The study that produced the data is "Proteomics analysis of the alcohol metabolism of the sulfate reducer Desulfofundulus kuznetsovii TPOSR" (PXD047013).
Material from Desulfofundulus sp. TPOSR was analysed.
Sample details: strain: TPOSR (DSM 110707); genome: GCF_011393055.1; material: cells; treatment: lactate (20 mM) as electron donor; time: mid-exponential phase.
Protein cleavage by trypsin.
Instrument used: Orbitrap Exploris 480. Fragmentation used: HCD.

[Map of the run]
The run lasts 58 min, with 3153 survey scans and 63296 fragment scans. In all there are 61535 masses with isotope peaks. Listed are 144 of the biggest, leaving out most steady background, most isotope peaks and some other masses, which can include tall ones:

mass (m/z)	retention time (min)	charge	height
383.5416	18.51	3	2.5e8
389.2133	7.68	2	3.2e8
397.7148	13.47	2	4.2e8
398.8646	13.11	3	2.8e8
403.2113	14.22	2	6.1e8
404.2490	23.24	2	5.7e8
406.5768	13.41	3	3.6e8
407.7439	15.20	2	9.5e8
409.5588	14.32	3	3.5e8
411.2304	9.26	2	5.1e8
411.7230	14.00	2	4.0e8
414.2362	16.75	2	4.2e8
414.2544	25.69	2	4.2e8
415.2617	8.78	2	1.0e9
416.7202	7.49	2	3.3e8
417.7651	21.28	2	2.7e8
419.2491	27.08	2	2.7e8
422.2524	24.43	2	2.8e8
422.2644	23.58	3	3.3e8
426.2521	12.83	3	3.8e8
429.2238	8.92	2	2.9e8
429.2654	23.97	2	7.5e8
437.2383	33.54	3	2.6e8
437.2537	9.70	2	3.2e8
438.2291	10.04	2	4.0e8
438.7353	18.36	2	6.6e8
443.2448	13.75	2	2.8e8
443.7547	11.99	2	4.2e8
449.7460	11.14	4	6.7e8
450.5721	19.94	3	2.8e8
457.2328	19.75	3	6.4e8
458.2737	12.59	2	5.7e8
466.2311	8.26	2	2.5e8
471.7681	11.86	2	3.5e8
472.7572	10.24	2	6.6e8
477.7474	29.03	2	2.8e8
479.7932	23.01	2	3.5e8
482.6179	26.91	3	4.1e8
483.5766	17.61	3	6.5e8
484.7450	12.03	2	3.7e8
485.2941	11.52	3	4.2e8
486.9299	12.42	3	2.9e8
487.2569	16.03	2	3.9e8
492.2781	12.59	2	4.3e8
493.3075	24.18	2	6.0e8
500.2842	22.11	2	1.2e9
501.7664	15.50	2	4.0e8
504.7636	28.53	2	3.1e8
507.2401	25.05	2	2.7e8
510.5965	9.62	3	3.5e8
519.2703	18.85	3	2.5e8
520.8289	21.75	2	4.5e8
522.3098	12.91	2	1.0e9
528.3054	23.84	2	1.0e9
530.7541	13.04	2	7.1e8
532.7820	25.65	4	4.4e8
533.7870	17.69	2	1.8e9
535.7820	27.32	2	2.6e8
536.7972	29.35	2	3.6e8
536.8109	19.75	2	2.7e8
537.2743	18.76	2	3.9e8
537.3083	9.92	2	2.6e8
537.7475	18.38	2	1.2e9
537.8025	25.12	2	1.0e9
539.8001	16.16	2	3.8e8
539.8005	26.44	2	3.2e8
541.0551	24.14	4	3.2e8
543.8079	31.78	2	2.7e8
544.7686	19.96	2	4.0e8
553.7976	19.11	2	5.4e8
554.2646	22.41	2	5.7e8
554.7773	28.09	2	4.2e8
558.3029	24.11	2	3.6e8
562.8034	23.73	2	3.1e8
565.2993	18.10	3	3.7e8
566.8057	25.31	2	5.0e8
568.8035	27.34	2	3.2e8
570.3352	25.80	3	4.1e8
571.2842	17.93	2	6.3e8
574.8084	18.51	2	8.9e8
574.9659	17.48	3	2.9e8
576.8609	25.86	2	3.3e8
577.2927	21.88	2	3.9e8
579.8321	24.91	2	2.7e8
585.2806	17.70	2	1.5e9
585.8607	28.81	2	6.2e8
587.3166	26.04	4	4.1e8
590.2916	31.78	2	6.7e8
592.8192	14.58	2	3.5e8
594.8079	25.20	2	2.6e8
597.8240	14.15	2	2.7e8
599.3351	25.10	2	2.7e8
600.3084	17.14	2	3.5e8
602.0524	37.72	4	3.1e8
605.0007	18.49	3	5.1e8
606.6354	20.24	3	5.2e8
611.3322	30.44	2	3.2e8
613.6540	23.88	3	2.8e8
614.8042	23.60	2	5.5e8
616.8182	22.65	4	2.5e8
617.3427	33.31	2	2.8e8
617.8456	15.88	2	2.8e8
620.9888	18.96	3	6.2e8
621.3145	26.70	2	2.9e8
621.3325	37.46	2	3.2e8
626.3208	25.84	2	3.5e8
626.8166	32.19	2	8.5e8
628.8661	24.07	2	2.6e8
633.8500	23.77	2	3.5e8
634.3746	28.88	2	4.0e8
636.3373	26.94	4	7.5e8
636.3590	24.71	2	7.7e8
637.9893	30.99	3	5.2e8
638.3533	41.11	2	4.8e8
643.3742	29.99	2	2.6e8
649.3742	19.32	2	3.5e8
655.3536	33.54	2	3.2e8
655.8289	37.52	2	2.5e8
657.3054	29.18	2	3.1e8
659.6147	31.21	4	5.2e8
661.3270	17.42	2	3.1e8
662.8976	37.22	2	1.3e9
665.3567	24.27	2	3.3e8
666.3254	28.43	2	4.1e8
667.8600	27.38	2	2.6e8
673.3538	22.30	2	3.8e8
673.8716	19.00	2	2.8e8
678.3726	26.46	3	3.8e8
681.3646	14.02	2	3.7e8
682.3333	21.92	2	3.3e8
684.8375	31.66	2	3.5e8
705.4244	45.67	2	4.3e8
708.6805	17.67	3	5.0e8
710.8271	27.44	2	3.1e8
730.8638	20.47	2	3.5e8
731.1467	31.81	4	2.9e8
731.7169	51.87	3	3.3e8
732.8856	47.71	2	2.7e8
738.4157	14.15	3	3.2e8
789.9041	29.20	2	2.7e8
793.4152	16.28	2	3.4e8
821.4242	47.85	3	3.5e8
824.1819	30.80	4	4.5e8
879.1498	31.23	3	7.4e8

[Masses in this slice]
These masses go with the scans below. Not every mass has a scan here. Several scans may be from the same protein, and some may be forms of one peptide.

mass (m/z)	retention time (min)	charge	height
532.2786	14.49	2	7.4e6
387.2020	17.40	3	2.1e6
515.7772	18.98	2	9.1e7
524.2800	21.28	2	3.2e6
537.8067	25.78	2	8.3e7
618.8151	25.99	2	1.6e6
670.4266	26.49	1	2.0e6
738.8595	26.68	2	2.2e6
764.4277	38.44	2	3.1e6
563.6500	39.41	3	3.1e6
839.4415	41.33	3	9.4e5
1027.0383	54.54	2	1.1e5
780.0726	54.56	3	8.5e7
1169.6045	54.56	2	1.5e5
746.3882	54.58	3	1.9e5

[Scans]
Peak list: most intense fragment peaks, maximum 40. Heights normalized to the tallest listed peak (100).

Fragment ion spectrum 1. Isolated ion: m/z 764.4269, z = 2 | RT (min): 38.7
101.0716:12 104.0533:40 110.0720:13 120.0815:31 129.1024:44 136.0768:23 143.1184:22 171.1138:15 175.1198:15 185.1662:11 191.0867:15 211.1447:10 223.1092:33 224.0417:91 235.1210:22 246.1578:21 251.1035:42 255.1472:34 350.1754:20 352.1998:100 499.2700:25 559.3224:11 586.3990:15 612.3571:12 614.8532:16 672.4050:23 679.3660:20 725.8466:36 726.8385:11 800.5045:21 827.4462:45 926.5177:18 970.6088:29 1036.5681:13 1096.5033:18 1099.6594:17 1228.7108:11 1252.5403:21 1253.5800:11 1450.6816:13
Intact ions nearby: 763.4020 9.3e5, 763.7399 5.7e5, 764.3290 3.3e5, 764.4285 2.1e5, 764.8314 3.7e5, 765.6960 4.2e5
Plausible peptides:
1. GLEEEGLKLLAEAR - confident
From: 3-deoxy-D-arabinoheptulosonate-7-phosphate synthase (SAMN02745219_02016, A0A1M6HH23, Desulfofundulus thermosubterraneus)
Assigned peaks: a2 at 143.1184, b2 at 171.1138, y1 at 175.1198, y2 at 246.1578, y5 at 559.3224, y11 2+ at 614.8532, y6 at 672.4050, y7 at 800.5045, y9 at 970.6088, y10 at 1099.6594

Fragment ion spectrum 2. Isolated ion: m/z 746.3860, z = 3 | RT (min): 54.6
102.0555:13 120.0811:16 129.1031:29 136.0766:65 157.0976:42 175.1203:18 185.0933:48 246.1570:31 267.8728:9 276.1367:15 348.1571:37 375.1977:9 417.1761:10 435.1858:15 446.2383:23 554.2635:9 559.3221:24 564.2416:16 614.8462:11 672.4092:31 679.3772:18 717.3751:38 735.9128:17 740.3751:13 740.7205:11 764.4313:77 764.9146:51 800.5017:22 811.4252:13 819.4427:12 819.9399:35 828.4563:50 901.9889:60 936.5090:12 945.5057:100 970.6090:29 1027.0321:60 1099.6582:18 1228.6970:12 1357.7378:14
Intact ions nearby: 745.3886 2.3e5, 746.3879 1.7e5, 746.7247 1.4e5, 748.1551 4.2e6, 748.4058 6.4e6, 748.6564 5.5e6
Compared with scan 1, this peptide measures about 709.30 Da heavier. Shared peaks include scan 1's y1, y2, y5, y6, y7, y9, y10 and y11 2+.
Plausible peptides:
1. SPYSFQGLEEEGLKLLAEAR - fairly confident
From: 3-deoxy-D-arabinoheptulosonate-7-phosphate synthase (SAMN02745219_02016, A0A1M6HH23, Desulfofundulus thermosubterraneus)
Assigned peaks: E immonium at 102.0555, F immonium at 120.0811, Y immonium at 136.0766, a2 at 157.0976, y1 at 175.1203, b2 at 185.0933, y2 at 246.1570, internal FQ at 276.1367, b3 at 348.1571, y3 at 375.1977, b4-H2O at 417.1761, b4 at 435.1858, y4 at 446.2383, y5 at 559.3221, b5-H2O at 564.2416, y11 2+ at 614.8462, y6 at 672.4092, y12 2+ at 679.3772, y19 3+ at 717.3751, y13 2+ at 735.9128, parent-NH3 3+ at 740.7205, y14 2+ at 764.4313, y7 at 800.5017, y15-H2O 2+ at 819.4427, y15-NH3 2+ at 819.9399, y15 2+ at 828.4563, y16 2+ at 901.9889, y17-H2O 2+ at 936.5090, y17 2+ at 945.5057, y9 at 970.6090, y18 2+ at 1027.0321, y10 at 1099.6582, y11 at 1228.6970, y12 at 1357.7378

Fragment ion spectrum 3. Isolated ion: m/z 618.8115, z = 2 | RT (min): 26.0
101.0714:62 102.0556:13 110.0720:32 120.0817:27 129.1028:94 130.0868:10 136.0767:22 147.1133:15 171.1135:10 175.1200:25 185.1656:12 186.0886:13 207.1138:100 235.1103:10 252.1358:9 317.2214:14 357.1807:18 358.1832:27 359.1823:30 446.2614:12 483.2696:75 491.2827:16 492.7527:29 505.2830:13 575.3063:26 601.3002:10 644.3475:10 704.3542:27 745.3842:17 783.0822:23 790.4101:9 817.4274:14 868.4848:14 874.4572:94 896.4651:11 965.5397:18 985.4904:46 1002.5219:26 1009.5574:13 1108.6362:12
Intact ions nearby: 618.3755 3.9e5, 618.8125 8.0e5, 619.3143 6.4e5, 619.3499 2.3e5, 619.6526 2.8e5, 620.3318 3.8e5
Plausible peptides:
1. SFQGLEEEGLK - confident
From: 3-deoxy-D-arabinoheptulosonate-7-phosphate synthase (SAMN02745219_02016, A0A1M6HH23, Desulfofundulus thermosubterraneus)
Assigned peaks: Q immonium at 101.0714, E immonium at 102.0556, F immonium at 120.0817, y1-H2O at 129.1028, y1-NH3 at 130.0868, y1 at 147.1133, internal GL at 171.1135, internal QG at 186.0886, a2 at 207.1138, b2 at 235.1103, y3 at 317.2214, y4 at 446.2614, y9-H2O 2+ at 492.7527, y5 at 575.3063, y6 at 704.3542, y7 at 817.4274, y8 at 874.4572, y9-NH3 at 985.4904, y9 at 1002.5219

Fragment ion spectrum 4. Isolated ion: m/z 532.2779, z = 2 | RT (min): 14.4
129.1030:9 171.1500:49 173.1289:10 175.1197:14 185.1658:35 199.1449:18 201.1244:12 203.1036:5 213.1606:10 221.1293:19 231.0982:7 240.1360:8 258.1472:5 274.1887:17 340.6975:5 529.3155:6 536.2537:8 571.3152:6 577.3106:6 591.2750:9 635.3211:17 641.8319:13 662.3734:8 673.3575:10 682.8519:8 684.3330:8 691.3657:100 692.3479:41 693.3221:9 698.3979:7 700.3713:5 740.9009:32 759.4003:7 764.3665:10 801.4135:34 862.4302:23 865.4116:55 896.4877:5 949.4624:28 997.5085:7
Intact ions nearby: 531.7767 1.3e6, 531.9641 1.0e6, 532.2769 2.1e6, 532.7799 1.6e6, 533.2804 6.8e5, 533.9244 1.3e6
Plausible peptides:
1. VVTEVM(+15.99)DVR - confident
From: 3-deoxy-D-arabinoheptulosonate-7-phosphate synthase (SAMN02745219_02016, A0A1M6HH23, Desulfofundulus thermosubterraneus)
Assigned peaks: a2 at 171.1500, y1 at 175.1197, b2 at 199.1449, y2 at 274.1887, y4 at 536.2537, y5 at 635.3211, y6 at 764.3665, y7-CH4SO at 801.4135, y7 at 865.4116

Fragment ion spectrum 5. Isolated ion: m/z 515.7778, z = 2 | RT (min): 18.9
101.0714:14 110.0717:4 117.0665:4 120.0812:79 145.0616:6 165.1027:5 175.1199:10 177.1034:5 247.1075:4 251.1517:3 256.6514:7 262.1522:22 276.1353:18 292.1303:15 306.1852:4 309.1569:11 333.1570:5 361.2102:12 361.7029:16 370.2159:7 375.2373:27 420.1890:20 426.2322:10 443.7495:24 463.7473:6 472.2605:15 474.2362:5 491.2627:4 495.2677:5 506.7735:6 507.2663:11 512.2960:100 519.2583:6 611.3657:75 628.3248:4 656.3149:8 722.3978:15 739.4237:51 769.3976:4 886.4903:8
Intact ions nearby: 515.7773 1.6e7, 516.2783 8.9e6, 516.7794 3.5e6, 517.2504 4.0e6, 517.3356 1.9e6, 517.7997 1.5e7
Plausible peptides:
1. SGFQVHLSR - confident
From: 3-deoxy-D-arabinoheptulosonate-7-phosphate synthase (SAMN02745219_02016, A0A1M6HH23, Desulfofundulus thermosubterraneus)
Assigned peaks: Q immonium at 101.0714, H immonium at 110.0717, a2 at 117.0665, F immonium at 120.0812, b2 at 145.0616, y1 at 175.1199, internal HL at 251.1517, y4 2+ at 256.6514, y2 at 262.1522, internal FQ at 276.1353, b3 at 292.1303, y5 2+ at 306.1852, internal GFQ at 333.1570, y6-H2O 2+ at 361.2102, y6-NH3 2+ at 361.7029, y6 2+ at 370.2159, y3 at 375.2373, b4 at 420.1890, y7 2+ at 443.7495, y8-NH3 2+ at 463.7473, y8 2+ at 472.2605, a5 at 491.2627, y4-NH3 at 495.2677, parent-H2O 2+ at 506.7735, parent-NH3 2+ at 507.2663, y4 at 512.2960, b5 at 519.2583, y5 at 611.3657, a6 at 628.3248, b6 at 656.3149, y6-NH3 at 722.3978, y6 at 739.4237, b7 at 769.3976, y7 at 886.4903

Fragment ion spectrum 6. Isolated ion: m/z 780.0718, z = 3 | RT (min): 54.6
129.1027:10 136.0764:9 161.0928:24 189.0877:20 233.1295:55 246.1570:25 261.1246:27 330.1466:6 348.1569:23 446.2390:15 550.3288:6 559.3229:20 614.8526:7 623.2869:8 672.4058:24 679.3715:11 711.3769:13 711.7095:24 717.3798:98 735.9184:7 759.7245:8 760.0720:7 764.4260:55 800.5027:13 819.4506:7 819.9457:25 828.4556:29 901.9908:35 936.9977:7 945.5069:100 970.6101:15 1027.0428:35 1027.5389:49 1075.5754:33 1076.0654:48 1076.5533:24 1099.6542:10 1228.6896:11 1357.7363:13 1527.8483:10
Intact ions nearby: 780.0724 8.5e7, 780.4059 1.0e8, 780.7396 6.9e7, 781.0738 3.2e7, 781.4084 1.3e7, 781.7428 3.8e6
Relative to scan 2, the neutral mass is about 101.06 Da heavier. The peaks in common include scan 2's y12 2+, y13 2+, y14 2+, y15 2+, y16 2+, y17 2+, y18 2+ and y19 3+.
Plausible peptides:
1. TSPYSFQGLEEEGLKLLAEAR - confident
From: 3-deoxy-D-arabinoheptulosonate-7-phosphate synthase (SAMN02745219_02016, A0A1M6HH23, Desulfofundulus thermosubterraneus)
Assigned peaks: Y immonium at 136.0764, a2 at 161.0928, b2 at 189.0877, internal PY-CO at 233.1295, y2 at 246.1570, internal PY at 261.1246, internal SPY-H2O at 330.1466, internal SPY at 348.1569, y4 at 446.2390, y10 2+ at 550.3288, y5 at 559.3229, y11 2+ at 614.8526, internal PYSFQ at 623.2869, y6 at 672.4058, y12 2+ at 679.3715, y19 3+ at 717.3798, y13 2+ at 735.9184, y14 2+ at 764.4260, y7 at 800.5027, y15-H2O 2+ at 819.4506, y15-NH3 2+ at 819.9457, y15 2+ at 828.4556, y16 2+ at 901.9908, y17-NH3 2+ at 936.9977, y17 2+ at 945.5069, y9 at 970.6101, y18 2+ at 1027.0428, y18 2+ M+1 at 1027.5389, y19 2+ at 1075.5754, y10 at 1099.6542, y11 at 1228.6896, y12 at 1357.7363, y14 at 1527.8483

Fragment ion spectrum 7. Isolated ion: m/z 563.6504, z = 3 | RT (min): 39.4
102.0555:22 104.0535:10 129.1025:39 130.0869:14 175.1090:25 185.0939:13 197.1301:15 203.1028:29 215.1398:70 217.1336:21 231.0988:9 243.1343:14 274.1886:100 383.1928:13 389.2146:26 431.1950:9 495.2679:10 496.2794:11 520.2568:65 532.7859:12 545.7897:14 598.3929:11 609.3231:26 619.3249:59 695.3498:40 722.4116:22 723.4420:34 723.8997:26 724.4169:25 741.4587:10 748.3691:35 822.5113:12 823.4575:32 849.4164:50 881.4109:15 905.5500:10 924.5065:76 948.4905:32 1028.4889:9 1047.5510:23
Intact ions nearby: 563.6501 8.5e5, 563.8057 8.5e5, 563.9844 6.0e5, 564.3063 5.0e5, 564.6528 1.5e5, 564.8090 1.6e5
Plausible peptides:
1. ELTGLKVVTEVMDVR - confident
From: 3-deoxy-D-arabinoheptulosonate-7-phosphate synthase (SAMN02745219_02016, A0A1M6HH23, Desulfofundulus thermosubterraneus)
Assigned peaks: a1 at 102.0555, M immonium at 104.0535, internal TE-CO at 203.1028, a2 at 215.1398, internal TE at 231.0988, b2 at 243.1343, y2 at 274.1886, b4-H2O at 383.1928, y3 at 389.2146, b5-H2O at 496.2794, y4 at 520.2568, y5 at 619.3249, b7-H2O at 723.4420, y13 2+ at 723.8997, b7-NH3 at 724.4169, b7 at 741.4587, y6 at 748.3691, b8-H2O at 822.5113, y7 at 849.4164, y8 at 948.4905, y9 at 1047.5510

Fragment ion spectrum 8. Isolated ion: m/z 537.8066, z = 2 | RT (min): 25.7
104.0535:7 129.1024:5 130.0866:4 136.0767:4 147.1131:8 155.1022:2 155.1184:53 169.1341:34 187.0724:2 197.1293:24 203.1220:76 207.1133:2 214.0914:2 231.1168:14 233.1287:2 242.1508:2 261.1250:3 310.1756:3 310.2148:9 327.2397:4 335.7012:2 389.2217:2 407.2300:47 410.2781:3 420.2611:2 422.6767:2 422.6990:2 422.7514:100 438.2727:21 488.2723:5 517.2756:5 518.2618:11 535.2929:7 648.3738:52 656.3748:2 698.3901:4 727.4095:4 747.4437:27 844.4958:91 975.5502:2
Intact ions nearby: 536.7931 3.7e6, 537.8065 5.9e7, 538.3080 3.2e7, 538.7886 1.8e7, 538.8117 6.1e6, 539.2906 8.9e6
Plausible peptides:
1. VMPVLQPYK - confident
From: 3-deoxy-D-arabinoheptulosonate-7-phosphate synthase (SAMN02745219_02016, A0A1M6HH23, Desulfofundulus thermosubterraneus)
Assigned peaks: M immonium at 104.0535, y1-H2O at 129.1024, y1-NH3 at 130.0866, Y immonium at 136.0767, y1 at 147.1131, internal PV-CO at 169.1341, internal PV at 197.1293, a2 at 203.1220, b2 at 231.1168, internal PY-CO at 233.1287, internal LQ at 242.1508, internal PY at 261.1250, y2 at 310.1756, internal PVL at 310.2148, y3-H2O at 389.2217, y3 at 407.2300, y7 2+ at 422.7514, internal PVLQ at 438.2727, y8 2+ at 488.2723, y4-H2O at 517.2756, y4-NH3 at 518.2618, y4 at 535.2929, y5 at 648.3738, internal PVLQPY at 698.3901, y6 at 747.4437, y7 at 844.4958

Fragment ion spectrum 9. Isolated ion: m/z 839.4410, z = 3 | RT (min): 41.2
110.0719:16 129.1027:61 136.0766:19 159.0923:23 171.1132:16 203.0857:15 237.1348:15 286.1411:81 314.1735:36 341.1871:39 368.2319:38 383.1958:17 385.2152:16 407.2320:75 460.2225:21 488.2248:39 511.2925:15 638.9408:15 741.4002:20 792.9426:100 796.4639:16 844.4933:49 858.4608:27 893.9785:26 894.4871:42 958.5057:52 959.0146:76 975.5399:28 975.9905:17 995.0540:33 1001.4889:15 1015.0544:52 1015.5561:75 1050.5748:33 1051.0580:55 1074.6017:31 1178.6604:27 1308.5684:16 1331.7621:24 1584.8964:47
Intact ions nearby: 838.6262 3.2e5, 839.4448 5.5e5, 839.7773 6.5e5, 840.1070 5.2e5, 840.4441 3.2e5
Plausible peptides:
1. LGDMALEAMPGVEKVMPVLQPYK - confident
From: 3-deoxy-D-arabinoheptulosonate-7-phosphate synthase (SAMN02745219_02016, A0A1M6HH23, Desulfofundulus thermosubterraneus)
Assigned peaks: y1-H2O at 129.1027, Y immonium at 136.0766, b2 at 171.1132, internal MA at 203.0857, b3 at 286.1411, internal ALE at 314.1735, internal PGVE at 383.1958, y3 at 407.2320, a5 at 460.2225, b5 at 488.2248, internal PGVEK at 511.2925, y14 2+ at 792.9426, y7 at 844.4933, y15 2+ at 858.4608, y16 2+ at 893.9785, y16 2+ M+1 at 894.4871, y17 2+ at 958.5057, y17 2+ M+1 at 959.0146, y8 at 975.5399, y18 2+ at 1015.0544, y18 2+ M+1 at 1015.5561, y19 2+ at 1050.5748, y9 at 1074.6017, y11 at 1331.7621, y14 at 1584.8964

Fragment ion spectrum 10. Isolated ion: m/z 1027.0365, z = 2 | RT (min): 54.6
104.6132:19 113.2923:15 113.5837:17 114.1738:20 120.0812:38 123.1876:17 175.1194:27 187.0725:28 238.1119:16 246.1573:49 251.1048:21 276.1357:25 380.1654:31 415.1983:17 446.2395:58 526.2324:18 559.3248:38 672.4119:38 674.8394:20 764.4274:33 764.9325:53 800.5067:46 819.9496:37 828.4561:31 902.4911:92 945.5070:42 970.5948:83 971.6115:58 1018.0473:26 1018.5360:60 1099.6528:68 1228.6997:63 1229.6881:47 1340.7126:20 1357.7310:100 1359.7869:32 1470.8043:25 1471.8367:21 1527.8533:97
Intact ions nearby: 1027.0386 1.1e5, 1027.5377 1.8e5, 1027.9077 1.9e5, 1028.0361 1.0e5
Against scan 2, the neutral mass is about 184.08 Da lighter. Recurring here: that scan's y7, y9, y10, y11, y12, y14 2+, y15 2+ and y17 2+. Moved by the same mass: scan 2's b4 to 251.1048 (b2 here).
Plausible peptides:
1. YSFQGLEEEGLKLLAEAR - confident
From: 3-deoxy-D-arabinoheptulosonate-7-phosphate synthase (SAMN02745219_02016, A0A1M6HH23, Desulfofundulus thermosubterraneus)
Assigned peaks: F immonium at 120.0812, y1 at 175.1194, internal EG at 187.0725, y2 at 246.1573, b2 at 251.1048, internal FQ at 276.1357, b3-H2O at 380.1654, y4 at 446.2395, b4 at 526.2324, y5 at 559.3248, y6 at 672.4119, y14 2+ at 764.4274, y14 2+ M+1 at 764.9325, y7 at 800.5067, y15-NH3 2+ at 819.9496, y15 2+ at 828.4561, y17 2+ at 945.5070, y9 at 970.5948, parent-H2O 2+ at 1018.0473, parent-NH3 2+ at 1018.5360, y10 at 1099.6528, y11 at 1228.6997, y12-NH3 at 1340.7126, y12 at 1357.7310, y13 at 1470.8043, y14 at 1527.8533

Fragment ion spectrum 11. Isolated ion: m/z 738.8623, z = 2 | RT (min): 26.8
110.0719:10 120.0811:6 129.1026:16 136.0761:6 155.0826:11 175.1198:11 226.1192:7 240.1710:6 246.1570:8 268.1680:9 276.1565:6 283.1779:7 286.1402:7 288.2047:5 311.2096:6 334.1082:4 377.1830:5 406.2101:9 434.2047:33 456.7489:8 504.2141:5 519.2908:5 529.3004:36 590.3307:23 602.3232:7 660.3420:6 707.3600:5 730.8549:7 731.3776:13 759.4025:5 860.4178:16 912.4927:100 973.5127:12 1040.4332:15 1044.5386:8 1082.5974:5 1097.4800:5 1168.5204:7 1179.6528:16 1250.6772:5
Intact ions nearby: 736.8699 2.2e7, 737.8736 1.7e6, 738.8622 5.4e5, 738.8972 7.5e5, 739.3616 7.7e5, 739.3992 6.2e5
Plausible peptides:
1. LGDM(+15.99)ALEAMPGVEK - confident
From: 3-deoxy-D-arabinoheptulosonate-7-phosphate synthase (SAMN02745219_02016, A0A1M6HH23, Desulfofundulus thermosubterraneus)
Assigned peaks: y1-H2O at 129.1026, y2 at 276.1565, b3 at 286.1402, internal DM(+15.99)A at 334.1082, b5 at 504.2141, y5 at 529.3004, y6 at 660.3420, y7 at 731.3776, y8 at 860.4178, y9 at 973.5127, y10 at 1044.5386
Likely interfering peptide: EPAPGLPNVDVAAAR/2 at m/z 738.90, with y1 at 175.1198, y2 at 246.1570, y6 at 602.3232, y9 at 912.4927, y11 at 1082.5974, y12 at 1179.6528

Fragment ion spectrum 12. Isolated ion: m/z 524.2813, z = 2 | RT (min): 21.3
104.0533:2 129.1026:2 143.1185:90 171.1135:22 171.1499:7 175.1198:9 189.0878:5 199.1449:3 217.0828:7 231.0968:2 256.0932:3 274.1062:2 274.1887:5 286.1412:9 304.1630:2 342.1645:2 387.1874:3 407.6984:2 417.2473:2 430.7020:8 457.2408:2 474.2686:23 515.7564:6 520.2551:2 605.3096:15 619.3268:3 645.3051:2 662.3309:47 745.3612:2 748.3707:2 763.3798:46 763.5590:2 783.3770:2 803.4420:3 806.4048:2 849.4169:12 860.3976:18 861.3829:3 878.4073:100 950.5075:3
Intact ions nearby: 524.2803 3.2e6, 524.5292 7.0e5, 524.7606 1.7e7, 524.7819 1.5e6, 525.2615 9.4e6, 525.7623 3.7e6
Against scan 4, the neutral mass is about 15.99 Da lighter. Shared peaks include scan 4's b2, y1 and y2. Moved by the same mass: scan 4's y4 to 520.2551, y5 to 619.3268, y6 to 748.3707, y7 to 849.4169.
Plausible peptides:
1. VVTEVMDVR - fairly confident
From: 3-deoxy-D-arabinoheptulosonate-7-phosphate synthase (SAMN02745219_02016, A0A1M6HH23, Desulfofundulus thermosubterraneus)
Assigned peaks: M immonium at 104.0533, a2 at 171.1499, y1 at 175.1198, b2 at 199.1449, y2 at 274.1887, y4 at 520.2551, y5 at 619.3268, y6 at 748.3707, y7 at 849.4169

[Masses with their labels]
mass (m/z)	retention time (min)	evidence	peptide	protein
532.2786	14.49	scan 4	VVTEVM(+15.99)DVR	3-deoxy-D-arabinoheptulosonate-7-phosphate synthase (A0A1M6HH23)
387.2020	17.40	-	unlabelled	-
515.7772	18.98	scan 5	SGFQVHLSR	3-deoxy-D-arabinoheptulosonate-7-phosphate synthase (A0A1M6HH23)
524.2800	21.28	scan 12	VVTEVMDVR	3-deoxy-D-arabinoheptulosonate-7-phosphate synthase (A0A1M6HH23)
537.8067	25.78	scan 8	VMPVLQPYK	3-deoxy-D-arabinoheptulosonate-7-phosphate synthase (A0A1M6HH23)
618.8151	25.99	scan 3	SFQGLEEEGLK	3-deoxy-D-arabinoheptulosonate-7-phosphate synthase (A0A1M6HH23)
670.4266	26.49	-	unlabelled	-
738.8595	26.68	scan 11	LGDM(+15.99)ALEAMPGVEK	3-deoxy-D-arabinoheptulosonate-7-phosphate synthase (A0A1M6HH23)
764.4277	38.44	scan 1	GLEEEGLKLLAEAR	3-deoxy-D-arabinoheptulosonate-7-phosphate synthase (A0A1M6HH23)
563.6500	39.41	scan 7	ELTGLKVVTEVMDVR	3-deoxy-D-arabinoheptulosonate-7-phosphate synthase (A0A1M6HH23)
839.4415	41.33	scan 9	LGDMALEAMPGVEKVMPVLQPYK	3-deoxy-D-arabinoheptulosonate-7-phosphate synthase (A0A1M6HH23)
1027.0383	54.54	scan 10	YSFQGLEEEGLKLLAEAR	3-deoxy-D-arabinoheptulosonate-7-phosphate synthase (A0A1M6HH23)
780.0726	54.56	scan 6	TSPYSFQGLEEEGLKLLAEAR	3-deoxy-D-arabinoheptulosonate-7-phosphate synthase (A0A1M6HH23)
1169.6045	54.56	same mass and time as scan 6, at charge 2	TSPYSFQGLEEEGLKLLAEAR	3-deoxy-D-arabinoheptulosonate-7-phosphate synthase (A0A1M6HH23)
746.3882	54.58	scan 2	SPYSFQGLEEEGLKLLAEAR	3-deoxy-D-arabinoheptulosonate-7-phosphate synthase (A0A1M6HH23)

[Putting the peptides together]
- Scans 1, 2, 3, 4, 5, 6, 7, 8, 9, 10, 11 and 12: 11 peptides of 3-deoxy-D-arabinoheptulosonate-7-phosphate synthase (SAMN02745219_02016, A0A1M6HH23, Desulfofundulus thermosubterraneus). These scans cover residues 24-32, 48-70 and 134-169 of its 344 residues.